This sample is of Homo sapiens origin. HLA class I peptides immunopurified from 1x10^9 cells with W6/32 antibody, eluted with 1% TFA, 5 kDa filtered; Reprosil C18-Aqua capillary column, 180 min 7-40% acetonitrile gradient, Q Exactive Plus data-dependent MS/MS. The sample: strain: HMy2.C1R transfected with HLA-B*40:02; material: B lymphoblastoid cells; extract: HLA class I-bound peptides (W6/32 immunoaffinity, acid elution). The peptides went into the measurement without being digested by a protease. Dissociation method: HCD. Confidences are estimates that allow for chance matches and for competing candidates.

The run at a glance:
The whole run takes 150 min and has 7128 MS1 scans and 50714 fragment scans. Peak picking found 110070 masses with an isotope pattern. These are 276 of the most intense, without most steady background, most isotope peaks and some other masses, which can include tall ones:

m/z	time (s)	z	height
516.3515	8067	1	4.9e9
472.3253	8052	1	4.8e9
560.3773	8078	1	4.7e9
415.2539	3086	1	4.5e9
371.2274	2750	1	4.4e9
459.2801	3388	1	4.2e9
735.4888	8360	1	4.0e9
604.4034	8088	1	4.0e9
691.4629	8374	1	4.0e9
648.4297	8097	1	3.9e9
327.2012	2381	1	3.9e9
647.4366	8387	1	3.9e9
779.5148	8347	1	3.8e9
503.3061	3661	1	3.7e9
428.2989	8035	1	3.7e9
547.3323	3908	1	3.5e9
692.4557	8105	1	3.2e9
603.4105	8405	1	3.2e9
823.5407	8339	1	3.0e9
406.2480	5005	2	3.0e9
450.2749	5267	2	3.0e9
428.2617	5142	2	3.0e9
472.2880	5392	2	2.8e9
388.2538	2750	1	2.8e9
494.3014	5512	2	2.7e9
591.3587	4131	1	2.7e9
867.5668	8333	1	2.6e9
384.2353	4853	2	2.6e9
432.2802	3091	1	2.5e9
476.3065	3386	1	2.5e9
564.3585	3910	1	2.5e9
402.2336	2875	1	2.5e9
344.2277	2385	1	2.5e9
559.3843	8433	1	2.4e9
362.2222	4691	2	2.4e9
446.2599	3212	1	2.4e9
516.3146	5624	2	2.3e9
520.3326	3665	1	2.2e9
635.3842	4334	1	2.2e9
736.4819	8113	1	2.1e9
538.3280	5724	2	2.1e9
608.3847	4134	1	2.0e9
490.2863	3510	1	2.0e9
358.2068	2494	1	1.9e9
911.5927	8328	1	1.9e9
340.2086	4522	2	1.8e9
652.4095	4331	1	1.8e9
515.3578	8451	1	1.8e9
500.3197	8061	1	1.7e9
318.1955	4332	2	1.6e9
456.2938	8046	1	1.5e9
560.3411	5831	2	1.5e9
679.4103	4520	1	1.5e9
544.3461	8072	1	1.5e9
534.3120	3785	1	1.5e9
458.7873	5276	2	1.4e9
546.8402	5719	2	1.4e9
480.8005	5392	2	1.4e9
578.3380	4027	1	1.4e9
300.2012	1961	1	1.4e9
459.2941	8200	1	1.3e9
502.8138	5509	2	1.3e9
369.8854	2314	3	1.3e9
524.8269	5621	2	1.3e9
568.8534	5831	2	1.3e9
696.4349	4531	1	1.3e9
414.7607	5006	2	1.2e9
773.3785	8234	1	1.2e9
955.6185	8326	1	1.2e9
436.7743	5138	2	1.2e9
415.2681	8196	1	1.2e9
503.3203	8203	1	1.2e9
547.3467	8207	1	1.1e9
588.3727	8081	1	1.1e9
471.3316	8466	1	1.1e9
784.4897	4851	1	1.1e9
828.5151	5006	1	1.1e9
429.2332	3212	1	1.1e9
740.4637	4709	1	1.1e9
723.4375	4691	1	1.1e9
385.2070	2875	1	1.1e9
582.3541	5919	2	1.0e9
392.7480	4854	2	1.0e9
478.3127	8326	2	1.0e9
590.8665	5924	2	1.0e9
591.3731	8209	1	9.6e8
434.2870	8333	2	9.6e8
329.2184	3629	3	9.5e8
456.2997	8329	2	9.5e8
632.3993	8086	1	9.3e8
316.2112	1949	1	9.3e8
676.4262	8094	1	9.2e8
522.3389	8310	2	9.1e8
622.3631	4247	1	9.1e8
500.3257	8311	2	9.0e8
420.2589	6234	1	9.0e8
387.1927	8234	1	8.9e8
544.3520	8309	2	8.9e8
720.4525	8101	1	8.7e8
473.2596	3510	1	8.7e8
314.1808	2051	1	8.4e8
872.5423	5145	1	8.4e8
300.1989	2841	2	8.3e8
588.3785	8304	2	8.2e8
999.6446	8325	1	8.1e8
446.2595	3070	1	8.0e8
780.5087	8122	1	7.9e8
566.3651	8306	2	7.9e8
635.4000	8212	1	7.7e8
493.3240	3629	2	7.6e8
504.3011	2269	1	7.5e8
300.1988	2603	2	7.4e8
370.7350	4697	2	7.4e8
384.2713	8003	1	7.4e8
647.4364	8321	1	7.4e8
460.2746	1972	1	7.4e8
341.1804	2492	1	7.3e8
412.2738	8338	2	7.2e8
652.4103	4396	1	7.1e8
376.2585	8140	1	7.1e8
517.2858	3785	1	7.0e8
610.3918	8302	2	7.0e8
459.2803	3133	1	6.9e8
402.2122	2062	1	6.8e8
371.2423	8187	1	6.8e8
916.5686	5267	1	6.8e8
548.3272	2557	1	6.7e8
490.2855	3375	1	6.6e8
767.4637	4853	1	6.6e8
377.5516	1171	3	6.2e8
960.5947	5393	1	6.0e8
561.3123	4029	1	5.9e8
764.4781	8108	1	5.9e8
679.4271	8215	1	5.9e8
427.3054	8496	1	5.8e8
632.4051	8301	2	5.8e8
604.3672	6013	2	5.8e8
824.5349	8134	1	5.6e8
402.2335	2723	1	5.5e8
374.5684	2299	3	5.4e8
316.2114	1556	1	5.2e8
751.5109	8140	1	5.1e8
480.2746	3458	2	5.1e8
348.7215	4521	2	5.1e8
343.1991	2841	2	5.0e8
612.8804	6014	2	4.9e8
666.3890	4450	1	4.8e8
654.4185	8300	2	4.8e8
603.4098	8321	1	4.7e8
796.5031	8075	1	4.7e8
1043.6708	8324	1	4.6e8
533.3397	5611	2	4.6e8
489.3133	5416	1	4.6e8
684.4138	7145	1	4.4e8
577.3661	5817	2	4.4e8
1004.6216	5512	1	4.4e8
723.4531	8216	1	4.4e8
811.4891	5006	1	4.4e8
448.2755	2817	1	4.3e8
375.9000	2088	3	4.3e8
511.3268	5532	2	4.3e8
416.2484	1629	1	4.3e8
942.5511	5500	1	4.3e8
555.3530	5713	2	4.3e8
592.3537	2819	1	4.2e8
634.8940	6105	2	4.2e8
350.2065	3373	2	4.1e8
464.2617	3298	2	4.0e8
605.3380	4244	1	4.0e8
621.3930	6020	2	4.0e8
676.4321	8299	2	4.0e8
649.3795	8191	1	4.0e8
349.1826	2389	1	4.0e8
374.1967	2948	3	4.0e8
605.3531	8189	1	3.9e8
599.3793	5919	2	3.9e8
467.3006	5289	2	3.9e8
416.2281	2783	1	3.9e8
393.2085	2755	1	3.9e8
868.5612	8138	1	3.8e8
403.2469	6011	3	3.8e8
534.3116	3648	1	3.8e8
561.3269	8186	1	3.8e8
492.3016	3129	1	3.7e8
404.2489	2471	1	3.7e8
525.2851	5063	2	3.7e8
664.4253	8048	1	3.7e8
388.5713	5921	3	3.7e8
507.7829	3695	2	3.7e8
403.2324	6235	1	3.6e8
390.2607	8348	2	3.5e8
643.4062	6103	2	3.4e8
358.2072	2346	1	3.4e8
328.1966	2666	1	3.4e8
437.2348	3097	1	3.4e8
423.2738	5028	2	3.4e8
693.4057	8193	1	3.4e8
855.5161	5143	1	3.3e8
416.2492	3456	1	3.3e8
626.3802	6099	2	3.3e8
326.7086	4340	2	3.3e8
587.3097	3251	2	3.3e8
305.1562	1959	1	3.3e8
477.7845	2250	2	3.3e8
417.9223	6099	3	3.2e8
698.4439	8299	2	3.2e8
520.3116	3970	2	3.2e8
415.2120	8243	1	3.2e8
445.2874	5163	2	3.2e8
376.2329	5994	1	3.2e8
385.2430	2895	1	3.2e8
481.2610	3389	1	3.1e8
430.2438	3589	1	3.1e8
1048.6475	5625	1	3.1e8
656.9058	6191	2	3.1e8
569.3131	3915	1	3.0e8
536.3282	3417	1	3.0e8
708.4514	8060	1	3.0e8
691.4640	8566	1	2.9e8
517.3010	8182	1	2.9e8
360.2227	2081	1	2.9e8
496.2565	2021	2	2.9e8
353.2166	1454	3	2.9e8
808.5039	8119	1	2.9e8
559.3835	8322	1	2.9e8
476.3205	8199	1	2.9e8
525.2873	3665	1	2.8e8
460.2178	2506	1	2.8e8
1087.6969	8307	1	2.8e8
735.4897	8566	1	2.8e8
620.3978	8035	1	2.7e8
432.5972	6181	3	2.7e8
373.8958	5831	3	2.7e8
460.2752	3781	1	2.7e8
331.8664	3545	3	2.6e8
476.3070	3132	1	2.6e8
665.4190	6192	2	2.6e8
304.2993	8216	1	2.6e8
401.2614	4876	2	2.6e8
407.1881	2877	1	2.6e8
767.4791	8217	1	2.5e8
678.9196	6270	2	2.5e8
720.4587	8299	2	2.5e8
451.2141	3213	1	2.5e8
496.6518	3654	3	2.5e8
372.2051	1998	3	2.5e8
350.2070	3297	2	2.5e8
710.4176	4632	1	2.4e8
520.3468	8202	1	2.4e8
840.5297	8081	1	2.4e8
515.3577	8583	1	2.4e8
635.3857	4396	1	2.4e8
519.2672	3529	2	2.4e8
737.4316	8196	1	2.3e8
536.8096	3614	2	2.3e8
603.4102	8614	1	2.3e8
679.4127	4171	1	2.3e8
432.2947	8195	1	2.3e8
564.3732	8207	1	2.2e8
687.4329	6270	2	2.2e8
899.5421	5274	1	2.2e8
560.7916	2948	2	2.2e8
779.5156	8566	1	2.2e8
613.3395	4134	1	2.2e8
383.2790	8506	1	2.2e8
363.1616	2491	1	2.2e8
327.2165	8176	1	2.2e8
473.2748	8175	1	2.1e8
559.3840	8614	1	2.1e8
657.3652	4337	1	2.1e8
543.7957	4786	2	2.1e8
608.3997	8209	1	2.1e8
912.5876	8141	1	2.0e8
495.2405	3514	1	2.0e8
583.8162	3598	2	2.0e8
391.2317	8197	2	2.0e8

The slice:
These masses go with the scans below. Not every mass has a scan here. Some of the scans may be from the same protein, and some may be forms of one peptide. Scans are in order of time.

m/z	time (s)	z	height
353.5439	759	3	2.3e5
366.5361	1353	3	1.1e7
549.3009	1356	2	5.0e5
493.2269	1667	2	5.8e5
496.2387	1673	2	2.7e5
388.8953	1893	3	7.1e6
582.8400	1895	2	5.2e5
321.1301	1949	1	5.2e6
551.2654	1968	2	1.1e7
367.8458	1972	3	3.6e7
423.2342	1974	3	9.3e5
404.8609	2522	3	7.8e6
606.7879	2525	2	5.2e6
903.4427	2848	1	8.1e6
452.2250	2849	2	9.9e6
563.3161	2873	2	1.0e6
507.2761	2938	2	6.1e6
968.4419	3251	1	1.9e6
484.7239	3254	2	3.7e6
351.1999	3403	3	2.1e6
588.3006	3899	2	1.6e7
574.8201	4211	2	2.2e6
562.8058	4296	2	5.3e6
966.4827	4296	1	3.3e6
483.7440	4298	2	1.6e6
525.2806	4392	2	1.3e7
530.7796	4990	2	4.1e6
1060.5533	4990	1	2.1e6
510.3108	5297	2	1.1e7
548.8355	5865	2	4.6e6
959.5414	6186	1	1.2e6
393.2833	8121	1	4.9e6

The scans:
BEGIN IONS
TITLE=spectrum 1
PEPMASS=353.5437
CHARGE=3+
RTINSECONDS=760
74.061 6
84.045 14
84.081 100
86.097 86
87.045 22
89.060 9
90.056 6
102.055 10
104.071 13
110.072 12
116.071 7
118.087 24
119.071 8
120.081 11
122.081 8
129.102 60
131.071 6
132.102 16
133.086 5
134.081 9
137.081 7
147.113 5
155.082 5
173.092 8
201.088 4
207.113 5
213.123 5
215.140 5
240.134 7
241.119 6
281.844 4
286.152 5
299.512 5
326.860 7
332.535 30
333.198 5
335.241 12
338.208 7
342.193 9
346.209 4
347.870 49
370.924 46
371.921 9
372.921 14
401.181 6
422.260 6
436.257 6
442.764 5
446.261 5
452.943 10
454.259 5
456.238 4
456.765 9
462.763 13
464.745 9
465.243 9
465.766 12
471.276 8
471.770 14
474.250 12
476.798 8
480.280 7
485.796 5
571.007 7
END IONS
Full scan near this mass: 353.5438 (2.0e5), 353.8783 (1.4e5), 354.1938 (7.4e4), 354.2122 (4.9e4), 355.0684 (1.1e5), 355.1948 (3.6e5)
Annotated peaks: 118.087 -> y(1) +V, 446.261 -> y(4) +KEA, 465.766 -> y(8)^2+, 471.276 -> b(8)^2+, 456.765 -> y(8)-H2O^2+, 240.134 -> b(2)-H2O, 241.119 -> b(2)-NH3, 462.763 -> b(8)-NH3^2+, 347.870 -> p-NH3^3+, 84.045 -> imm(E-H2O), 84.081 -> imm(K-NH3), 86.097 -> imm(L/I), 102.055 -> imm(E)
Top candidate: KELNKKEAV - probable, 90%

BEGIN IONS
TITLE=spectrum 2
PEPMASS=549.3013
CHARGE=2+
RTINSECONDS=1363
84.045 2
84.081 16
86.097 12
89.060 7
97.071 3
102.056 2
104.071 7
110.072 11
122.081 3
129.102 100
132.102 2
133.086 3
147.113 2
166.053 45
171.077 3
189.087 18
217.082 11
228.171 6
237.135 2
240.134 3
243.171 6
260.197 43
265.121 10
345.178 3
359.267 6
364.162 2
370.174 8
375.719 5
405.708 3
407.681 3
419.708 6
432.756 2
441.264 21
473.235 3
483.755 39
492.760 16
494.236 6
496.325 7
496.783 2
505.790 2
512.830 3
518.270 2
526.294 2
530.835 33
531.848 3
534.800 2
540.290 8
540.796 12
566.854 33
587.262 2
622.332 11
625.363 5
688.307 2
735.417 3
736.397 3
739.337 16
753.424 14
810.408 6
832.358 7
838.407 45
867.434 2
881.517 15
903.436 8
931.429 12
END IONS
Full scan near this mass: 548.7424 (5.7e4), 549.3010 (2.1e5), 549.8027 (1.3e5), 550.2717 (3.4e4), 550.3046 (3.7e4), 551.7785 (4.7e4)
Annotated peaks: 132.102 -> y(1) +L, 260.197 -> y(2) +K, 359.267 -> y(3) +V, 496.325 -> y(4) +H, 625.363 -> y(5) +E, 753.424 -> y(6) +Q, 881.517 -> y(7) +K, 441.264 -> y(7)^2+, 505.790 -> y(8)^2+ +E, 217.082 -> b(2) +SE, 345.178 -> b(3) +K, 473.235 -> b(4) +Q, 739.337 -> b(6) +EH, 370.174 -> b(6)^2+, 838.407 -> b(7) +V, 419.708 -> b(7)^2+, 483.755 -> b(8)^2+ +K, 243.171 -> y(2)-NH3, 735.417 -> y(6)-H2O, 736.397 -> y(6)-NH3, 432.756 -> y(7)-NH3^2+, 496.783 -> y(8)-H2O^2+, 189.087 -> a(2), 810.408 -> a(7), 540.290 -> p-H2O^2+, 540.796 -> p-NH3^2+, 228.171 -> int VK, 237.135 -> int HV, 494.236 -> int QEHV, 84.045 -> imm(E-H2O), 84.081 -> imm(K-NH3), 86.097 -> imm(L/I), 102.056 -> imm(E), 110.072 -> imm(H)
Top candidate: SEKQEHVKL - confident, 99%

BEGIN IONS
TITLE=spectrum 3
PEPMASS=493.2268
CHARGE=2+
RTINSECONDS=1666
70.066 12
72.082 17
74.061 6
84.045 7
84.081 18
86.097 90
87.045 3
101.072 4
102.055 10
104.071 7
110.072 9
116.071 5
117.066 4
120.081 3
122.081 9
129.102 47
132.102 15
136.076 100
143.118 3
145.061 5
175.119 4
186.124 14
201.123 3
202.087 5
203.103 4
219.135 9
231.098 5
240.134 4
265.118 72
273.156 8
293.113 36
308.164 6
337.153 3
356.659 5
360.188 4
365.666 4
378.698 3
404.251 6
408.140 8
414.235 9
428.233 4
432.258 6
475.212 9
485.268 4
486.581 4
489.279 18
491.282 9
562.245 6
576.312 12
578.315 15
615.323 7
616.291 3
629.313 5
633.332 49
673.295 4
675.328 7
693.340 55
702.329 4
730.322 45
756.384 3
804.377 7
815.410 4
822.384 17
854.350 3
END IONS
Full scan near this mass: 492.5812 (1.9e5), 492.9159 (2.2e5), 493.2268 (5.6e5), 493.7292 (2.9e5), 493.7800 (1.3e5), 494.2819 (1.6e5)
Annotated peaks: 132.102 -> y(1) +I, 219.135 -> y(2) +S, 404.251 -> y(4) +GK, 491.282 -> y(5) +S, 578.315 -> y(6) +S, 693.340 -> y(7) +D, 822.384 -> y(8) +E, 293.113 -> b(2) +YE, 408.140 -> b(3) +D, 854.350 -> b(8), 201.123 -> y(2)-H2O, 675.328 -> y(7)-H2O, 804.377 -> y(8)-H2O, 265.118 -> a(2), 117.066 -> int SG-CO, 145.061 -> int SG, 186.124 -> int GK, 273.156 -> int SGK, 360.188 -> int SSGK, 84.045 -> imm(E-H2O), 84.081 -> imm(K-NH3), 86.097 -> imm(L/I), 102.055 -> imm(E), 136.076 -> imm(Y)
Top candidate: YEDSSGKSI - confident, 99%

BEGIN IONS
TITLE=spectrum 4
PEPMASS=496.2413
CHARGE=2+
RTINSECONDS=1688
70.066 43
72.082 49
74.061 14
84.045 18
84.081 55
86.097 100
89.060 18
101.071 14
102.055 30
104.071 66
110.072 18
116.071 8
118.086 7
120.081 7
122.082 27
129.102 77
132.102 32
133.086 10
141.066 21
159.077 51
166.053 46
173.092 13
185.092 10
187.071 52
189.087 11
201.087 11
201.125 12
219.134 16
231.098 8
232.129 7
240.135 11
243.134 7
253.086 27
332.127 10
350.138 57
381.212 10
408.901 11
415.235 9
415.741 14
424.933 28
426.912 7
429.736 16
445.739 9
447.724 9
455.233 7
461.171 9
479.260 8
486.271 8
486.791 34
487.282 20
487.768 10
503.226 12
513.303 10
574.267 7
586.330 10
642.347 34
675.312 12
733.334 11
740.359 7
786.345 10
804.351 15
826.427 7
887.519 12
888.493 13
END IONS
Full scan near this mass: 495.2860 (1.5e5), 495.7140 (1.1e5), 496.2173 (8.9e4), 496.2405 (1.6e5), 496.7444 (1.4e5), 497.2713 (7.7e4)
Annotated peaks: 166.053 -> y(1) +M[Oxidation], 253.086 -> y(2) +S, 350.138 -> y(3) +P, 513.303 -> b(5), 642.347 -> b(6) +E, 826.427 -> b(8) +PS, 189.087 -> y(2)-CH4SO, 332.127 -> y(3)-H2O, 461.171 -> y(4)-H2O, 240.135 -> b(2)-H2O, 70.066 -> imm(P), 84.045 -> imm(E-H2O), 84.081 -> imm(K-NH3), 86.097 -> imm(L/I), 102.055 -> imm(E)
Top candidate: KEAALEPSM[Oxidation] - confident, 99%

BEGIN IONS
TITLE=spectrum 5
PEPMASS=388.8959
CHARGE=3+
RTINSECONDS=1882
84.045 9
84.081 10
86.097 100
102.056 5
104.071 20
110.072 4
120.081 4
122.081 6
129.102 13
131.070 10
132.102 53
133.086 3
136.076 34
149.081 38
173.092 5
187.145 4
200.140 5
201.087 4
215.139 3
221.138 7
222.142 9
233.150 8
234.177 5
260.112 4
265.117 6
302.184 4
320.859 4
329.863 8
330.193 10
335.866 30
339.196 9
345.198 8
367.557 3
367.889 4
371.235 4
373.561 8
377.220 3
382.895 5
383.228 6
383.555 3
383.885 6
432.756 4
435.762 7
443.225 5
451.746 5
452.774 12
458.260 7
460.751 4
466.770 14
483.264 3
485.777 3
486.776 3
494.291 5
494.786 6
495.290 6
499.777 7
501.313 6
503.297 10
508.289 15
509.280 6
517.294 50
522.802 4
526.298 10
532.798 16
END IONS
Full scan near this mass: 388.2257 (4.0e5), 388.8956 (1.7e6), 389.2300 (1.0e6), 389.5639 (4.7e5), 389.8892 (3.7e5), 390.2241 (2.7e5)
Annotated peaks: 132.102 -> y(1) +L, 233.150 -> y(2) +T, 501.313 -> y(8)^2+, 466.770 -> b(7)^2+, 517.294 -> b(8)^2+ +T, 215.139 -> y(2)-H2O, 458.260 -> b(7)-NH3^2+, 508.289 -> b(8)-H2O^2+, 265.117 -> a(2), 382.895 -> p-H2O^3+, 84.045 -> imm(E-H2O), 84.081 -> imm(K-NH3), 86.097 -> imm(L/I), 102.056 -> imm(E), 136.076 -> imm(Y), 383.228 -> p-H2O^3+ iso1
Top candidate: YERKKNLTL - probable, 90%

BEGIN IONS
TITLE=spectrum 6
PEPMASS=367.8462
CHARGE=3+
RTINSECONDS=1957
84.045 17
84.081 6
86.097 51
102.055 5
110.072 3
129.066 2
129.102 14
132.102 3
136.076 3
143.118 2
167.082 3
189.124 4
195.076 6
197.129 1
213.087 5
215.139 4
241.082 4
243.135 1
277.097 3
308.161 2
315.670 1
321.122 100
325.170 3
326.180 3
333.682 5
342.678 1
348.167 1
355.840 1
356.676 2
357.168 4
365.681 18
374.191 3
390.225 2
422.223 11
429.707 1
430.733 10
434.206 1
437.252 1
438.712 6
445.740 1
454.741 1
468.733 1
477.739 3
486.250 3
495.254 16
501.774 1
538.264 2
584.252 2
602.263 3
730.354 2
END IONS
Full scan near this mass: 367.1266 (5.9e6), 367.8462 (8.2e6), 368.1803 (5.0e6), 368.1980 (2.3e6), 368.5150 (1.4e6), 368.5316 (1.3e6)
Annotated peaks: 132.102 -> y(1) +L, 189.124 -> y(2) +G, 326.180 -> y(3) +H, 602.263 -> y(5) +EM[Oxidation], 730.354 -> y(6) +K, 365.681 -> y(6)^2+, 422.223 -> y(7)^2+ +I, 538.264 -> y(5)-CH4SO, 584.252 -> y(5)-H2O, 333.682 -> y(6)-CH4SO^2+, 356.676 -> y(6)-H2O^2+, 357.168 -> y(6)-NH3^2+, 390.225 -> y(7)-CH4SO^2+, 477.739 -> y(8)-H2O^2+, 241.082 -> b(2)-H2O, 102.055 -> a(1), 84.045 -> imm(E-H2O), 84.081 -> imm(K-NH3), 86.097 -> imm(L/I), 110.072 -> imm(H)
Top candidate: EEIKEM[Oxidation]HGL - confident, 99%

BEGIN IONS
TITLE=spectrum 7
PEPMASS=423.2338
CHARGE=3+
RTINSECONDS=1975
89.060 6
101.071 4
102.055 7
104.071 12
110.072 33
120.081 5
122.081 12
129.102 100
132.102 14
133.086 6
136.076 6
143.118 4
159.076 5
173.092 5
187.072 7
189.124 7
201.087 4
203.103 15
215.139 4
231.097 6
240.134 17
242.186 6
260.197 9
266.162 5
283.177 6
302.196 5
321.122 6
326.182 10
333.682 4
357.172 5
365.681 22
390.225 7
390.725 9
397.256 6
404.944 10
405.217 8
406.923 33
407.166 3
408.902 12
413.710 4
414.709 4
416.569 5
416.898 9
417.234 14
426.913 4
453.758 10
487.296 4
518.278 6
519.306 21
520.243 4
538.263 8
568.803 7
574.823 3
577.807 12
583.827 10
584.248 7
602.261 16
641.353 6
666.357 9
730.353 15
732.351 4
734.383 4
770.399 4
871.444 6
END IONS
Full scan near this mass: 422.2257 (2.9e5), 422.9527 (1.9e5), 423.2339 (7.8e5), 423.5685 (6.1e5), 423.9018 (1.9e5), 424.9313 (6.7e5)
Annotated peaks: 132.102 -> y(1) +L, 260.197 -> y(2) +K, 397.256 -> y(3) +H, 519.306 -> y(8)^2+, 583.827 -> y(9)^2+ +E, 231.097 -> b(2) +TE, 734.383 -> b(6), 871.444 -> b(7) +H, 568.803 -> b(9)^2+ +HK, 242.186 -> y(2)-H2O, 574.823 -> y(9)-H2O^2+, 203.103 -> a(2), 417.234 -> p-H2O^3+, 102.055 -> imm(E), 110.072 -> imm(H), 120.081 -> imm(F)
Top candidate: TEFRSLHHKL - confident, 99%

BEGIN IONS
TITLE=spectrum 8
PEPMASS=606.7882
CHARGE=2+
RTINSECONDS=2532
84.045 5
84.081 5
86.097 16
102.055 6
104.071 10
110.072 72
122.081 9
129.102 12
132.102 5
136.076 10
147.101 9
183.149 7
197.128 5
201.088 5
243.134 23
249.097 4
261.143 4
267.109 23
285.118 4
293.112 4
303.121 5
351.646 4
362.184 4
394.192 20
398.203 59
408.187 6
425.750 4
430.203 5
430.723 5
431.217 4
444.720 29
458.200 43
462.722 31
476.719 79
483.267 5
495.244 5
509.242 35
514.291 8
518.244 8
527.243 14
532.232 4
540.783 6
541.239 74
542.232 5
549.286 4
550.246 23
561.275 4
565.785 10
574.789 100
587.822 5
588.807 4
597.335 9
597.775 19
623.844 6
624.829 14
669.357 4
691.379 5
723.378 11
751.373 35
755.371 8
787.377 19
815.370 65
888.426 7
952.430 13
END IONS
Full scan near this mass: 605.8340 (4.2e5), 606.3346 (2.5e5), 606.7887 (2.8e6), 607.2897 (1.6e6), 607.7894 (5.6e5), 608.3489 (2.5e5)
Annotated peaks: 132.102 -> y(1) +L, 261.143 -> y(2) +E, 398.203 -> y(3) +H, 755.371 -> y(6) +M[Oxidation]PI, 458.200 -> b(4), 303.121 -> b(5)^2+ +M[Oxidation], 351.646 -> b(6)^2+ +P, 815.370 -> b(7) +I, 408.187 -> b(7)^2+, 952.430 -> b(8) +H, 476.719 -> b(8)^2+, 541.239 -> b(9)^2+ +E, 243.134 -> y(2)-H2O, 691.379 -> y(6)-CH4SO, 751.373 -> b(7)-CH4SO, 888.426 -> b(8)-CH4SO, 532.232 -> b(9)-H2O^2+, 430.203 -> a(4), 787.377 -> a(7), 574.789 -> p-CH4SO^2+, 597.775 -> p-H2O^2+, 249.097 -> int HE-H2O, 267.109 -> int HE, 84.045 -> imm(E-H2O), 86.097 -> imm(L/I), 102.055 -> imm(E), 110.072 -> imm(H)
Top candidate: REGDM[Oxidation]PIHEL - confident, 99%

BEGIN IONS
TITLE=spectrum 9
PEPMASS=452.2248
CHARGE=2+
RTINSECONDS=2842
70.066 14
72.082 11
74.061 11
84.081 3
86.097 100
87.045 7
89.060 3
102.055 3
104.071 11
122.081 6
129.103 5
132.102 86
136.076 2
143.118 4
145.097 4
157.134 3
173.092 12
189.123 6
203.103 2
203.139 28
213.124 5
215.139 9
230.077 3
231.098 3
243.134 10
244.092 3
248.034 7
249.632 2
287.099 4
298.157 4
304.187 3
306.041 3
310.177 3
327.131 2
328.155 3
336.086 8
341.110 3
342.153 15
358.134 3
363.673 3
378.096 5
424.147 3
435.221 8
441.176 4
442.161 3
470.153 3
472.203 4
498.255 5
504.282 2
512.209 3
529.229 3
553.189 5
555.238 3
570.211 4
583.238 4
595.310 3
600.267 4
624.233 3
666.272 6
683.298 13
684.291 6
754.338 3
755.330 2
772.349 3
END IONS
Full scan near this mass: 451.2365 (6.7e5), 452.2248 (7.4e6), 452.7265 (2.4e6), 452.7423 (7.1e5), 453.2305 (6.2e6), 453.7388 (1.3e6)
Annotated peaks: 132.102 -> y(1) +L, 203.139 -> y(2) +A, 304.187 -> y(3) +T, 243.134 -> b(2) +LE, 472.203 -> b(4) +ND, 529.229 -> b(5) +G, 600.267 -> b(6) +A, 772.349 -> b(8) +TA, 583.238 -> b(6)-NH3, 683.298 -> b(7)-H2O, 684.291 -> b(7)-NH3, 754.338 -> b(8)-H2O, 755.330 -> b(8)-NH3, 215.139 -> a(2), 145.097 -> int AT-CO, 173.092 -> int AT, 230.077 -> int ND, 244.092 -> int EN, 287.099 -> int NDG, 358.134 -> int NDGA, 74.061 -> imm(T), 86.097 -> imm(L/I), 102.055 -> imm(E)
Top candidate: LENDGATAL - confident, 99%

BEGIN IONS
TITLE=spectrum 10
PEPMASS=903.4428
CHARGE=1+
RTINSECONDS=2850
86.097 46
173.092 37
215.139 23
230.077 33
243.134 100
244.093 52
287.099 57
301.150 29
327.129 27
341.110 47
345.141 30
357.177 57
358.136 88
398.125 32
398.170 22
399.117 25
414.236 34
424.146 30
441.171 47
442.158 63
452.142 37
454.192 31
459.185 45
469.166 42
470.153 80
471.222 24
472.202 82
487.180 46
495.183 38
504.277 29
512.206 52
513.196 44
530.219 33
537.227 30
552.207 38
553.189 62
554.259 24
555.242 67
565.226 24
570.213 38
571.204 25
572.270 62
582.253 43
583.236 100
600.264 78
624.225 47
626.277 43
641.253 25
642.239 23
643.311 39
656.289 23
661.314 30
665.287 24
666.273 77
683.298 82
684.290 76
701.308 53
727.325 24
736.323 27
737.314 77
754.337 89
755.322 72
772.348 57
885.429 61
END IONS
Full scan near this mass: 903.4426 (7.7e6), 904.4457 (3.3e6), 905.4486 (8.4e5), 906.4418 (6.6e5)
The same neutral mass as scan 9, in a different charge state and at about the same time. Recurring here: scan 9's b(2), b(4), b(6) and b(8).
Annotated peaks: 661.314 -> y(7), 243.134 -> b(2) +LE, 357.177 -> b(3) +N, 472.202 -> b(4) +D, 600.264 -> b(6) +GA, 701.308 -> b(7) +T, 772.348 -> b(8) +A, 414.236 -> y(5)-H2O, 643.311 -> y(7)-H2O, 454.192 -> b(4)-H2O, 582.253 -> b(6)-H2O, 583.236 -> b(6)-NH3, 683.298 -> b(7)-H2O, 684.290 -> b(7)-NH3, 754.337 -> b(8)-H2O, 755.322 -> b(8)-NH3, 215.139 -> a(2), 572.270 -> a(6), 885.429 -> p-H2O, 173.092 -> int AT, 230.077 -> int ND, 244.093 -> int EN, 287.099 -> int NDG, 301.150 -> int GATA, 345.141 -> int DGAT, 358.136 -> int NDGA, 86.097 -> imm(L/I)
Top candidate: LENDGATAL - confident, 99%

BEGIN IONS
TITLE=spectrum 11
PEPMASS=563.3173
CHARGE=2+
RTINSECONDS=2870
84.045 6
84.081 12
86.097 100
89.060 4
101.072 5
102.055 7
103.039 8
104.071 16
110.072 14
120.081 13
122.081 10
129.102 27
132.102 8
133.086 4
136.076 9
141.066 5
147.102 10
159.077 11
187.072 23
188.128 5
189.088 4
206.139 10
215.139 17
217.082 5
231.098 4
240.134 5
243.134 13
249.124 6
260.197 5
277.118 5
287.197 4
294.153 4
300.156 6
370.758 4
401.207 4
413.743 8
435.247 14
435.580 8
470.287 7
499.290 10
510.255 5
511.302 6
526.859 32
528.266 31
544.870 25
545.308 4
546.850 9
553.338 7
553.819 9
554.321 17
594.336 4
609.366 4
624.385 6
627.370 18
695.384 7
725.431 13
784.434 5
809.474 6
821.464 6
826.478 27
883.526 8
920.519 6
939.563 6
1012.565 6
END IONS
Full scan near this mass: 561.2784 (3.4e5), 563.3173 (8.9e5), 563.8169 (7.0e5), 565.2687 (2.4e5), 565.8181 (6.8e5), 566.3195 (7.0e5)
Annotated peaks: 132.102 -> y(1) +L, 260.197 -> y(2) +K, 511.302 -> y(4) +NH, 624.385 -> y(5) +L, 725.431 -> y(6) +T, 826.478 -> y(7) +T, 413.743 -> y(7)^2+, 939.563 -> y(8) +I, 470.287 -> y(8)^2+, 187.072 -> b(2) +GE, 300.156 -> b(3) +I, 401.207 -> b(4) +T, 159.077 -> a(2), 84.045 -> imm(E-H2O), 84.081 -> imm(K-NH3), 86.097 -> imm(L/I), 102.055 -> imm(E), 110.072 -> imm(H)
Top candidate: GEITTLNHKL - confident, 99%

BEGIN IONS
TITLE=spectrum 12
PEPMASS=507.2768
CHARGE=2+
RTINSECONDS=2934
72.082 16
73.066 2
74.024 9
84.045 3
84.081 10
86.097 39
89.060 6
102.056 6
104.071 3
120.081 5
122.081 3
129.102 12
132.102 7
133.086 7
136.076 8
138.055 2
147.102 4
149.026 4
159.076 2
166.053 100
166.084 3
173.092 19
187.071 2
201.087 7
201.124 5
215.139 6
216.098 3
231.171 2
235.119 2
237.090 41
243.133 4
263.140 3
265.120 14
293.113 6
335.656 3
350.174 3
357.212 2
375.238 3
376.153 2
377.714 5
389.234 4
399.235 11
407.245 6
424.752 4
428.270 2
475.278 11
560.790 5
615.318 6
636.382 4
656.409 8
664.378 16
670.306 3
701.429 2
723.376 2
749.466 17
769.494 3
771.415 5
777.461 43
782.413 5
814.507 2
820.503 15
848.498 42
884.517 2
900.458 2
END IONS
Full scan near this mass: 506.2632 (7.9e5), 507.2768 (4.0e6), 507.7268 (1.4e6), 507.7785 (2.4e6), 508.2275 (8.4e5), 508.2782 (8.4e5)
Annotated peaks: 166.053 -> y(1) +M[Oxidation], 237.090 -> y(2) +A, 350.174 -> y(3) +L, 615.318 -> y(6) +PPA, 771.415 -> y(7) +R, 900.458 -> y(8) +E, 243.133 -> b(2) +LE, 399.235 -> b(3) +R, 664.378 -> b(6) +PPA, 777.461 -> b(7) +L, 389.234 -> b(7)^2+, 848.498 -> b(8) +A, 424.752 -> b(8)^2+, 173.092 -> y(2)-CH4SO, 357.212 -> y(4)-CH4SO, 215.139 -> a(2), 636.382 -> a(6), 749.466 -> a(7), 820.503 -> a(8), 475.278 -> p-CH4SO^2+, 84.045 -> imm(E-H2O), 86.097 -> imm(L/I), 102.056 -> imm(E)
Top candidate: LERPPALAM[Oxidation] - confident, 99%

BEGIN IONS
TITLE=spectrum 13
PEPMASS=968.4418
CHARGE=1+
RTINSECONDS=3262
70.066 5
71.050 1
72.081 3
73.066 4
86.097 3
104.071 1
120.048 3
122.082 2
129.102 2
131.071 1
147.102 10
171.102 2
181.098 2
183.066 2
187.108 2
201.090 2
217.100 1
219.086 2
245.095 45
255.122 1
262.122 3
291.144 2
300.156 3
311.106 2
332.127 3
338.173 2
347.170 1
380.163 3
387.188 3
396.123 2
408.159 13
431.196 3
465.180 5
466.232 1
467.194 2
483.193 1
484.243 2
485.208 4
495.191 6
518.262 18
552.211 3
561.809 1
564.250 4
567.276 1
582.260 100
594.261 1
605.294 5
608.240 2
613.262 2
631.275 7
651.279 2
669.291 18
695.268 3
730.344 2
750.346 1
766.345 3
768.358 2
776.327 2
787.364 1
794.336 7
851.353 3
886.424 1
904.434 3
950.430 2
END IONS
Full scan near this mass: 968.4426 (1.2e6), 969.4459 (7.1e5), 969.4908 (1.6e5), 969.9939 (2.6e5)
Annotated peaks: 338.173 -> y(3) +YGV, 485.208 -> y(4) +M[Oxidation], 582.260 -> y(5) +P, 669.291 -> y(6) +S, 768.358 -> y(7) +V, 201.090 -> b(2) +AE, 300.156 -> b(3) +V, 387.188 -> b(4) +S, 484.243 -> b(5) +P, 631.275 -> b(6) +M[Oxidation], 794.336 -> b(7) +Y, 851.353 -> b(8) +G, 467.194 -> y(4)-H2O, 518.262 -> y(5)-CH4SO, 605.294 -> y(6)-CH4SO, 651.279 -> y(6)-H2O, 750.346 -> y(7)-H2O, 466.232 -> b(5)-H2O, 567.276 -> b(6)-CH4SO, 613.262 -> b(6)-H2O, 730.344 -> b(7)-CH4SO, 776.327 -> b(7)-H2O, 787.364 -> b(8)-CH4SO, 766.345 -> a(7), 950.430 -> p-H2O, 187.108 -> int VS, 217.100 -> int PM[Oxidation]-CO, 245.095 -> int PM[Oxidation], 311.106 -> int M[Oxidation]Y, 332.127 -> int SPM[Oxidation], 408.159 -> int PM[Oxidation]Y, 431.196 -> int VSPM[Oxidation], 465.180 -> int PM[Oxidation]YG, 495.191 -> int SPM[Oxidation]Y, 70.066 -> imm(P), 72.081 -> imm(V)
Top candidate: AEVSPM[Oxidation]YGV - confident, 99%

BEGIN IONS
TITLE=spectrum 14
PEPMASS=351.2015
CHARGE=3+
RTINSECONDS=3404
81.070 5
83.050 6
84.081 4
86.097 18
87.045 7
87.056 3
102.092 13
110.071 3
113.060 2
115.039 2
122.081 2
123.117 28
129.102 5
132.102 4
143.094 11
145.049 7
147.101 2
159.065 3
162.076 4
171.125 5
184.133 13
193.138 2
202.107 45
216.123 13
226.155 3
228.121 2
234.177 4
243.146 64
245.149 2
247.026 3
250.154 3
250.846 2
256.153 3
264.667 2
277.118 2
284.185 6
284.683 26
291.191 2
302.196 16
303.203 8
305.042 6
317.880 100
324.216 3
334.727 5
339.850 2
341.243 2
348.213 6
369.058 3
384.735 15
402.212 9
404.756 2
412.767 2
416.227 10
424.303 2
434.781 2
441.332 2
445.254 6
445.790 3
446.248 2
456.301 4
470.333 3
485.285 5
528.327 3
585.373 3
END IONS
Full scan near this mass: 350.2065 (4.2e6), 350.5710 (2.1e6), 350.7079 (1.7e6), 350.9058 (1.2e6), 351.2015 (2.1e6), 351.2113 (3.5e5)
Annotated peaks: 132.102 -> y(1) +L, 291.191 -> y(5)^2+, 348.213 -> y(6)^2+ +N, 404.756 -> y(7)^2+ +L, 87.056 -> a(1), 84.081 -> imm(K-NH3), 86.097 -> imm(L/I), 110.071 -> imm(H)
Top candidate: NELNAHIKL - probable, 90%

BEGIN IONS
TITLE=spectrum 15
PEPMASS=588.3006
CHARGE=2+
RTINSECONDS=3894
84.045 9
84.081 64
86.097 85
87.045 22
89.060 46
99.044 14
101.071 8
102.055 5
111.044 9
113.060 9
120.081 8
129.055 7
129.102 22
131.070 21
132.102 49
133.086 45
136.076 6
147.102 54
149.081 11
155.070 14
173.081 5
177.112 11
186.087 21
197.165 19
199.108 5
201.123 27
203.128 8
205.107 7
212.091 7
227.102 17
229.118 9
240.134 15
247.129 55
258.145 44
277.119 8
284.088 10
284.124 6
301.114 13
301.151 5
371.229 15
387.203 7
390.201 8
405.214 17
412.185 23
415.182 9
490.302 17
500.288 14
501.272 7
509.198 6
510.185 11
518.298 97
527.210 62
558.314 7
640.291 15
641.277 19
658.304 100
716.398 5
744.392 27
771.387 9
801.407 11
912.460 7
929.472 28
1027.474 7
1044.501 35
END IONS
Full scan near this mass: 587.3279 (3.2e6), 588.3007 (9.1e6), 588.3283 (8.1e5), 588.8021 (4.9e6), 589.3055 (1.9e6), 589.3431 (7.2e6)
Annotated peaks: 132.102 -> y(1) +I, 247.129 -> y(2) +D, 658.304 -> y(6), 771.387 -> y(7) +L, 258.145 -> b(2) +KE, 405.214 -> b(3) +F, 518.298 -> b(4) +L, 744.392 -> b(6) +PE, 801.407 -> b(7) +G, 929.472 -> b(8) +Q, 1044.501 -> b(9) +D, 229.118 -> y(2)-H2O, 415.182 -> y(4)-NH3, 640.291 -> y(6)-H2O, 641.277 -> y(6)-NH3, 240.134 -> b(2)-H2O, 387.203 -> b(3)-H2O, 500.288 -> b(4)-H2O, 501.272 -> b(4)-NH3, 1027.474 -> b(9)-NH3, 490.302 -> a(4), 716.398 -> a(6), 186.087 -> int GQ, 199.108 -> int PE-CO, 227.102 -> int PE, 277.119 -> int EF, 284.124 -> int PEG, 301.114 -> int GQD, 390.201 -> int EFL, 412.185 -> int PEGQ, 527.210 -> int PEGQD, 84.045 -> imm(E-H2O), 84.081 -> imm(K-NH3), 86.097 -> imm(L/I), 101.071 -> imm(Q), 102.055 -> imm(E), 120.081 -> imm(F)
Top candidate: KEFLPEGQDI - confident, 99%

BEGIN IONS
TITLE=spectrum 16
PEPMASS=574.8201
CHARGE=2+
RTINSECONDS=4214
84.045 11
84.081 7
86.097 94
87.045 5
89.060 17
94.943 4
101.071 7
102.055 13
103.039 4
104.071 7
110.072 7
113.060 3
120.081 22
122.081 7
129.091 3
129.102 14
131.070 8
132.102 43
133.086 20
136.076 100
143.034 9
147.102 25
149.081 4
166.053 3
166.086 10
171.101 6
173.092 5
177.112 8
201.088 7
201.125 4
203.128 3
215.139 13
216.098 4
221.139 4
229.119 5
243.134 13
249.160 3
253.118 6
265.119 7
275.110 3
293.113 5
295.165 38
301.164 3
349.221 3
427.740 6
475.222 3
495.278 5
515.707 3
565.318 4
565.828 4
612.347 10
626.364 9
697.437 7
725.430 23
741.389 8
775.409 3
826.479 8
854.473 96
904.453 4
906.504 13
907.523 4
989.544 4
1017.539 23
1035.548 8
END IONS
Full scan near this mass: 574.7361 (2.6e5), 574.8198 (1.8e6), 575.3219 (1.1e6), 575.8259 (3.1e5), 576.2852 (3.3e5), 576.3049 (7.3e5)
Annotated peaks: 132.102 -> y(1) +L, 295.165 -> y(2) +Y, 906.504 -> y(8), 1035.548 -> y(9) +E, 243.134 -> b(2) +IE, 626.364 -> b(6), 725.430 -> b(7) +V, 854.473 -> b(8) +E, 427.740 -> b(8)^2+, 1017.539 -> b(9) +Y, 215.139 -> a(2), 697.437 -> a(7), 826.479 -> a(8), 989.544 -> a(9), 201.125 -> int VE-CO, 229.119 -> int VE, 265.119 -> int EY-CO, 293.113 -> int EY, 84.045 -> imm(E-H2O), 86.097 -> imm(L/I), 102.055 -> imm(E), 136.076 -> imm(Y)
Top candidate: IEGRVAVEYL - confident, 99%

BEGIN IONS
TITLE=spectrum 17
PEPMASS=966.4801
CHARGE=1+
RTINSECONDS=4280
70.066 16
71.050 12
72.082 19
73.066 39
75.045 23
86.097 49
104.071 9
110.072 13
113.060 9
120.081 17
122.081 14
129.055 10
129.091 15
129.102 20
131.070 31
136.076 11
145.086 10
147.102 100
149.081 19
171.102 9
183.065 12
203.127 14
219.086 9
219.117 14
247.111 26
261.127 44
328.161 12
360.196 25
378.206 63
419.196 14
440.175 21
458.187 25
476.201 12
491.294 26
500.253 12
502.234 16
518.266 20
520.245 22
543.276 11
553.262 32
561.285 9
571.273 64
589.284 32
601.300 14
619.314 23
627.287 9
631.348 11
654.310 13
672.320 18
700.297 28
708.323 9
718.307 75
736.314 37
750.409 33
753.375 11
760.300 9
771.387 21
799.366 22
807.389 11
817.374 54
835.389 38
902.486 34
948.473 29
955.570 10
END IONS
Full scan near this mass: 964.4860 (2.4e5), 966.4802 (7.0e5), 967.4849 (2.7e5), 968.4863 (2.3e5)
Annotated peaks: 378.206 -> y(3) +M[Oxidation]VL, 491.294 -> y(4) +L, 750.409 -> y(7) +TGT, 476.201 -> b(5), 589.284 -> b(6) +L, 736.314 -> b(7) +M[Oxidation], 835.389 -> b(8) +V, 360.196 -> y(3)-H2O, 631.348 -> y(6)-H2O, 458.187 -> b(5)-H2O, 571.273 -> b(6)-H2O, 672.320 -> b(7)-CH4SO, 718.307 -> b(7)-H2O, 771.387 -> b(8)-CH4SO, 817.374 -> b(8)-H2O, 561.285 -> a(6), 708.323 -> a(7), 807.389 -> a(8), 902.486 -> p-CH4SO, 948.473 -> p-H2O, 419.196 -> int GTLM[Oxidation], 72.082 -> imm(V), 86.097 -> imm(L/I)
Top candidate: SETGTLM[Oxidation]VL - confident, 99%

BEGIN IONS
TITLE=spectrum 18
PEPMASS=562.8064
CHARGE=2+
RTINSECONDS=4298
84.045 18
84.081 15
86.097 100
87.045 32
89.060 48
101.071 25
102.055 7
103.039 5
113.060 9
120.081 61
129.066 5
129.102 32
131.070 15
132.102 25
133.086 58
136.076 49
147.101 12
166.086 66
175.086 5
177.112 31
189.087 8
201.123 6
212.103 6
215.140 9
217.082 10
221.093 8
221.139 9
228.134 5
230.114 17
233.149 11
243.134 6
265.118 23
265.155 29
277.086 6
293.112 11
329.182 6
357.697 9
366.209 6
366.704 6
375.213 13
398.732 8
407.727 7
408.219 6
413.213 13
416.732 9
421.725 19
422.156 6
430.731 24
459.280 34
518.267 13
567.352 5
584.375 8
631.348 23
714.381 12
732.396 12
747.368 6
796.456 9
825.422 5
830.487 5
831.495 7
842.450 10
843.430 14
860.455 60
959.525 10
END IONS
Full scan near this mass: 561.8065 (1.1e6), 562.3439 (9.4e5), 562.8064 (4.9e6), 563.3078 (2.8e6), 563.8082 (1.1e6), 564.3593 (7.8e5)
Annotated peaks: 166.086 -> y(1) +F, 265.155 -> y(2) +V, 277.086 -> b(2) +M[Oxidation]E, 518.267 -> b(4) +KI, 631.348 -> b(5) +I, 732.396 -> b(6) +T, 366.704 -> b(6)^2+, 860.455 -> b(7) +Q, 430.731 -> b(7)^2+, 959.525 -> b(8) +V, 831.495 -> y(7)-NH3, 567.352 -> b(5)-CH4SO, 714.381 -> b(6)-H2O, 357.697 -> b(6)-H2O^2+, 796.456 -> b(7)-CH4SO, 842.450 -> b(7)-H2O, 843.430 -> b(7)-NH3, 421.725 -> b(7)-H2O^2+, 212.103 -> int TQ-H2O, 215.140 -> int IT, 228.134 -> int QV, 230.114 -> int TQ, 329.182 -> int TQV, 84.045 -> imm(E-H2O), 84.081 -> imm(K-NH3), 86.097 -> imm(L/I), 101.071 -> imm(Q), 102.055 -> imm(E), 120.081 -> imm(F)
Top candidate: M[Oxidation]EKIITQVF - confident, 99%

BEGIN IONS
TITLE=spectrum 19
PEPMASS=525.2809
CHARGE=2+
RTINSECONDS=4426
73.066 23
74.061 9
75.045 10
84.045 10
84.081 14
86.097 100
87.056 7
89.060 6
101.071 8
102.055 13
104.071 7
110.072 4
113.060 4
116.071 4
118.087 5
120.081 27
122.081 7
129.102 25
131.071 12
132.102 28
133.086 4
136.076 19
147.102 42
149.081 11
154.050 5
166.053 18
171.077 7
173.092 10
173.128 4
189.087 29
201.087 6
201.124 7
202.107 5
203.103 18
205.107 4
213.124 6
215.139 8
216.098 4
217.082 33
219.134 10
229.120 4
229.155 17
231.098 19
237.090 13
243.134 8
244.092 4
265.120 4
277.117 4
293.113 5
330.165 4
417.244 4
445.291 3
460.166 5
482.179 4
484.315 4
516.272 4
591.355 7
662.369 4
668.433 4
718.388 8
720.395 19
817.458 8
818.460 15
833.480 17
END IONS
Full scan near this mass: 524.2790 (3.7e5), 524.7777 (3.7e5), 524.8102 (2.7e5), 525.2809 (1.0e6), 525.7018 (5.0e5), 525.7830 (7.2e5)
Annotated peaks: 166.053 -> y(1) +M[Oxidation], 237.090 -> y(2) +A, 591.355 -> y(5) +KLL, 720.395 -> y(6) +E, 833.480 -> y(7) +I, 417.244 -> y(7)^2+, 217.082 -> b(2) +SE, 330.165 -> b(3) +I, 173.092 -> y(2)-CH4SO, 189.087 -> a(2), 516.272 -> p-H2O^2+, 484.315 -> int IEKL, 84.045 -> imm(E-H2O), 84.081 -> imm(K-NH3), 86.097 -> imm(L/I), 102.055 -> imm(E)
Top candidate: SEIEKLLAM[Oxidation] - confident, 99%

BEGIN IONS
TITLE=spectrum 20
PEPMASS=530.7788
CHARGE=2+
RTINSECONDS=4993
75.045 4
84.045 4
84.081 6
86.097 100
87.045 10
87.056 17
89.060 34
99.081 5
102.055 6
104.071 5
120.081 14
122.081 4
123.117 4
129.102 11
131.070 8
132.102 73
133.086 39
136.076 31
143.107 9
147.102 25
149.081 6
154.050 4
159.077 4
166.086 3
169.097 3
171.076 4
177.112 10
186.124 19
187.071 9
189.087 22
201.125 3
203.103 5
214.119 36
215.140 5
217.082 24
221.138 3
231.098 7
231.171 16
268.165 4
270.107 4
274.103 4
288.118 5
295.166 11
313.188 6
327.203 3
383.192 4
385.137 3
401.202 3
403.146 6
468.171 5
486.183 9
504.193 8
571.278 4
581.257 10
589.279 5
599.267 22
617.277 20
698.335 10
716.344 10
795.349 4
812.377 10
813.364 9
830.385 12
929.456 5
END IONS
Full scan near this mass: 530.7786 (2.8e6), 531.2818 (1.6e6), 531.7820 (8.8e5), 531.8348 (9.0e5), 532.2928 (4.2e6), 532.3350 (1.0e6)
Annotated peaks: 132.102 -> y(1) +L, 231.171 -> y(2) +V, 217.082 -> b(2) +SE, 274.103 -> b(3) +G, 403.146 -> b(4) +E, 504.193 -> b(5) +T, 617.277 -> b(6) +I, 716.344 -> b(7) +V, 830.385 -> b(8) +N, 929.456 -> b(9) +V, 327.203 -> y(3)-H2O, 385.137 -> b(4)-H2O, 486.183 -> b(5)-H2O, 599.267 -> b(6)-H2O, 698.335 -> b(7)-H2O, 812.377 -> b(8)-H2O, 813.364 -> b(8)-NH3, 189.087 -> a(2), 589.279 -> a(6), 159.077 -> int EG-CO, 186.124 -> int VN-CO, 187.071 -> int EG, 203.103 -> int ET-CO, 214.119 -> int VN, 215.140 -> int TI, 231.098 -> int ET, 270.107 -> int GET-H2O, 288.118 -> int GET, 313.188 -> int VNV, 401.202 -> int GETI, 84.045 -> imm(E-H2O), 86.097 -> imm(L/I), 87.056 -> imm(N), 102.055 -> imm(E)
Top candidate: SEGETIVNVL - confident, 99%

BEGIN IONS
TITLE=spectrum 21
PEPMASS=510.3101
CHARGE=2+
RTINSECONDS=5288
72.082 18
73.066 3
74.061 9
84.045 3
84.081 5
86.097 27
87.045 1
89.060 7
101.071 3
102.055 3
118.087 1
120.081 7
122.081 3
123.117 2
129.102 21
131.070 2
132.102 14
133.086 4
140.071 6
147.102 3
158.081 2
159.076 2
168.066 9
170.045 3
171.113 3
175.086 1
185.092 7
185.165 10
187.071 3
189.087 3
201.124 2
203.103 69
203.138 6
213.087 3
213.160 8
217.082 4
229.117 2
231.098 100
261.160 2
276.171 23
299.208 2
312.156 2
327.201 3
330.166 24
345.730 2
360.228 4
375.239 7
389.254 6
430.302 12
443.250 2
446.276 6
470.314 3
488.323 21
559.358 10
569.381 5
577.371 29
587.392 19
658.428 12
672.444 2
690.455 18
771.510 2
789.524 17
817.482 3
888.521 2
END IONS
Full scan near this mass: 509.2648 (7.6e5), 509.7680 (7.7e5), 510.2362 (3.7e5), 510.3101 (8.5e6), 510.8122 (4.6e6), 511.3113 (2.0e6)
Annotated peaks: 132.102 -> y(1) +L, 203.138 -> y(2) +A, 430.302 -> y(4) +KV, 577.371 -> y(5) +F, 690.455 -> y(6) +I, 345.730 -> y(6)^2+, 789.524 -> y(7) +V, 231.098 -> b(2) +TE, 330.166 -> b(3) +V, 443.250 -> b(4) +I, 817.482 -> b(7) +FKV, 888.521 -> b(8) +A, 213.087 -> b(2)-H2O, 312.156 -> b(3)-H2O, 74.061 -> a(1), 203.103 -> a(2), 171.113 -> int VA, 185.165 -> int VI-CO, 201.124 -> int EV-CO, 213.160 -> int VI, 229.117 -> int EV, 261.160 -> int IF, 276.171 -> int FK, 299.208 -> int KVA, 360.228 -> int VIF, 375.239 -> int FKV, 389.254 -> int IFK, 446.276 -> int FKVA, 488.323 -> int VIFK, 72.082 -> imm(V), 84.045 -> imm(E-H2O), 84.081 -> imm(K-NH3), 86.097 -> imm(L/I), 102.055 -> imm(E), 120.081 -> imm(F)
Top candidate: TEVIFKVAL - confident, 99%

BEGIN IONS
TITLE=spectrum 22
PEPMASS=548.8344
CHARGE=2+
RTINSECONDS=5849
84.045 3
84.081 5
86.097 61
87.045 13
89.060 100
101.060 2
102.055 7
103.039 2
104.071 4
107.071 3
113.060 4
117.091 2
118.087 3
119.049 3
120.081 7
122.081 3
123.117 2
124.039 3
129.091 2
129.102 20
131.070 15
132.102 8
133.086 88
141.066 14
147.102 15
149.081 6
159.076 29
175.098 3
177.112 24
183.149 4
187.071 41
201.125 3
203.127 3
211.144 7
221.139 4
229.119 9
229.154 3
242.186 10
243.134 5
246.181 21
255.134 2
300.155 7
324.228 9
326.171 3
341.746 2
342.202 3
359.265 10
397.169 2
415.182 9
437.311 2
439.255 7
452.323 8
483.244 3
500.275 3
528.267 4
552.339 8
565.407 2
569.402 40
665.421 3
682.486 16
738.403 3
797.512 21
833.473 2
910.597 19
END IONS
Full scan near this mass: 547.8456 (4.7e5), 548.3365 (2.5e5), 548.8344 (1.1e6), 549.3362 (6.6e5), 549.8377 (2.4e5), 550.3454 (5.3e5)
Annotated peaks: 118.087 -> y(1) +V, 246.181 -> y(2) +K, 359.265 -> y(3) +L, 569.402 -> y(5) +PI, 682.486 -> y(6) +L, 341.746 -> y(6)^2+, 797.512 -> y(7) +D, 910.597 -> y(8) +L, 187.071 -> b(2) +GE, 300.155 -> b(3) +L, 415.182 -> b(4) +D, 528.267 -> b(5) +L, 738.403 -> b(7) +PI, 229.154 -> y(2)-NH3, 397.169 -> b(4)-H2O, 833.473 -> b(8)-H2O, 159.076 -> a(2), 500.275 -> a(5), 324.228 -> int LPI, 326.171 -> int DLP, 342.202 -> int LDL, 437.311 -> int LPIL, 439.255 -> int LDLP, 452.323 -> int PILK, 84.045 -> imm(E-H2O), 84.081 -> imm(K-NH3), 86.097 -> imm(L/I), 102.055 -> imm(E)
Top candidate: GELDLPILKV - confident, 99%

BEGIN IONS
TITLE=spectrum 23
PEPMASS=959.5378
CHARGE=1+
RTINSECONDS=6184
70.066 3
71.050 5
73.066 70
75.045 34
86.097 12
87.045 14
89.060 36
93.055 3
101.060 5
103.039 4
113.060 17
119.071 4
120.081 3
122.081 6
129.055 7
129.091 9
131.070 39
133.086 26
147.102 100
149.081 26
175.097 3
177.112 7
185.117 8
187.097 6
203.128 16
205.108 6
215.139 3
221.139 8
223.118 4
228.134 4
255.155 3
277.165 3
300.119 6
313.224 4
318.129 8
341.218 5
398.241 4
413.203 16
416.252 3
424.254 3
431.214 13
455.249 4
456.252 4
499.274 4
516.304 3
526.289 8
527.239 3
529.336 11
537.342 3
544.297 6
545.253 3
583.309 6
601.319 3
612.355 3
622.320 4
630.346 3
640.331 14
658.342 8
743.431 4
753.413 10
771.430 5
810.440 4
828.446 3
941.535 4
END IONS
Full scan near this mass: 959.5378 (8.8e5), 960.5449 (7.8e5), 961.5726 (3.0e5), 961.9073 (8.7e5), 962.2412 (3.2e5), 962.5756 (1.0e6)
Annotated peaks: 416.252 -> y(5), 529.336 -> y(6) +L, 318.129 -> b(3) +SET, 431.214 -> b(4) +I, 544.297 -> b(5) +L, 601.319 -> b(6) +G, 658.342 -> b(7) +G, 771.430 -> b(8) +L, 828.446 -> b(9) +G, 341.218 -> y(4)-H2O, 526.289 -> b(5)-H2O, 583.309 -> b(6)-H2O, 640.331 -> b(7)-H2O, 753.413 -> b(8)-H2O, 810.440 -> b(9)-H2O, 516.304 -> a(5), 630.346 -> a(7), 743.431 -> a(8), 941.535 -> p-H2O, 86.097 -> imm(L/I)
Top candidate: SETILGGLGL - confident, 99%

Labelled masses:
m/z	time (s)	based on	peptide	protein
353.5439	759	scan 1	KELNKKEAV	EIF4G1
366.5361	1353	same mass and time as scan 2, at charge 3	SEKQEHVKL	DCTN1
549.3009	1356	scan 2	SEKQEHVKL	DCTN1
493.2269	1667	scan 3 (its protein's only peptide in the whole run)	YEDSSGKSI	ITGB3 (rests on one peptide)
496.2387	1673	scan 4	KEAALEPSM[Oxidation]	GHITM
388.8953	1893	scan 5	YERKKNLTL	ALG2
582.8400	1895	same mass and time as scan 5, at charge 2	YERKKNLTL	ALG2
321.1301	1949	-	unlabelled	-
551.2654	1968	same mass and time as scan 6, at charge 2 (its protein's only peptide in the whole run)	EEIKEM[Oxidation]HGL	BOLA3 (rests on one peptide)
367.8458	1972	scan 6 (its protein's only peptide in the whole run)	EEIKEM[Oxidation]HGL	BOLA3 (rests on one peptide)
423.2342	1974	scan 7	TEFRSLHHKL	SNX29
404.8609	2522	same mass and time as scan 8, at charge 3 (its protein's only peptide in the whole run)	REGDM[Oxidation]PIHEL	MIER1 (rests on one peptide)
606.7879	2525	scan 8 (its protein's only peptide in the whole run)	REGDM[Oxidation]PIHEL	MIER1 (rests on one peptide)
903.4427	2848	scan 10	LENDGATAL	RANGAP1
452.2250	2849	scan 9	LENDGATAL	RANGAP1
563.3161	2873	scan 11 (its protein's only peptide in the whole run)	GEITTLNHKL	BST2 (rests on one peptide)
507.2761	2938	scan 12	LERPPALAM[Oxidation]	PKMYT1
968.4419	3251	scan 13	AEVSPM[Oxidation]YGV	GHITM
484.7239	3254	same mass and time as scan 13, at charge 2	AEVSPM[Oxidation]YGV	GHITM
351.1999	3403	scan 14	NELNAHIKL	TPR
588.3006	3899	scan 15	KEFLPEGQDI	EIF4G1
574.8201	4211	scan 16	IEGRVAVEYL	BUB3
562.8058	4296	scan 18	M[Oxidation]EKIITQVF	TBC1D4
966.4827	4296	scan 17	SETGTLM[Oxidation]VL	DAPP1
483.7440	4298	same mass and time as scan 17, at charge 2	SETGTLM[Oxidation]VL	DAPP1
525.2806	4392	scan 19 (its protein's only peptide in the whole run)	SEIEKLLAM[Oxidation]	ARL4A (rests on one peptide)
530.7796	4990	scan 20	SEGETIVNVL	DIP2B
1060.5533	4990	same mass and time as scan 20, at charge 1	SEGETIVNVL	DIP2B
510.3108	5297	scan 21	TEVIFKVAL	TBC1D4 (or a close relative)
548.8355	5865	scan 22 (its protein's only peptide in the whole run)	GELDLPILKV	NVL (rests on one peptide)
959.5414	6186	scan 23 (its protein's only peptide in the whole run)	SETILGGLGL	AKR7A2 (or a close relative) (rests on one peptide)
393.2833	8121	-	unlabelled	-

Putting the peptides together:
- Scans 1 and 15: 2 peptides of Eukaryotic translation initiation factor 4 gamma 1 (EIF4G1, Q04637). These scans cover residues 519-527 and 1404-1413 of its 1599 residues.
- Scans 4 and 13: 2 peptides of Growth hormone-inducible transmembrane protein (GHITM, Q9H3K2). These scans cover residues 63-71 and 302-310 of its 345 residues.
- Scans 18 and 21: 2 peptides of TBC1 domain family member 4 (TBC1D4, O60343). These scans cover residues 1113-1121 and 1156-1164 of its 1298 residues. 1 of the peptides could also come from a close relative.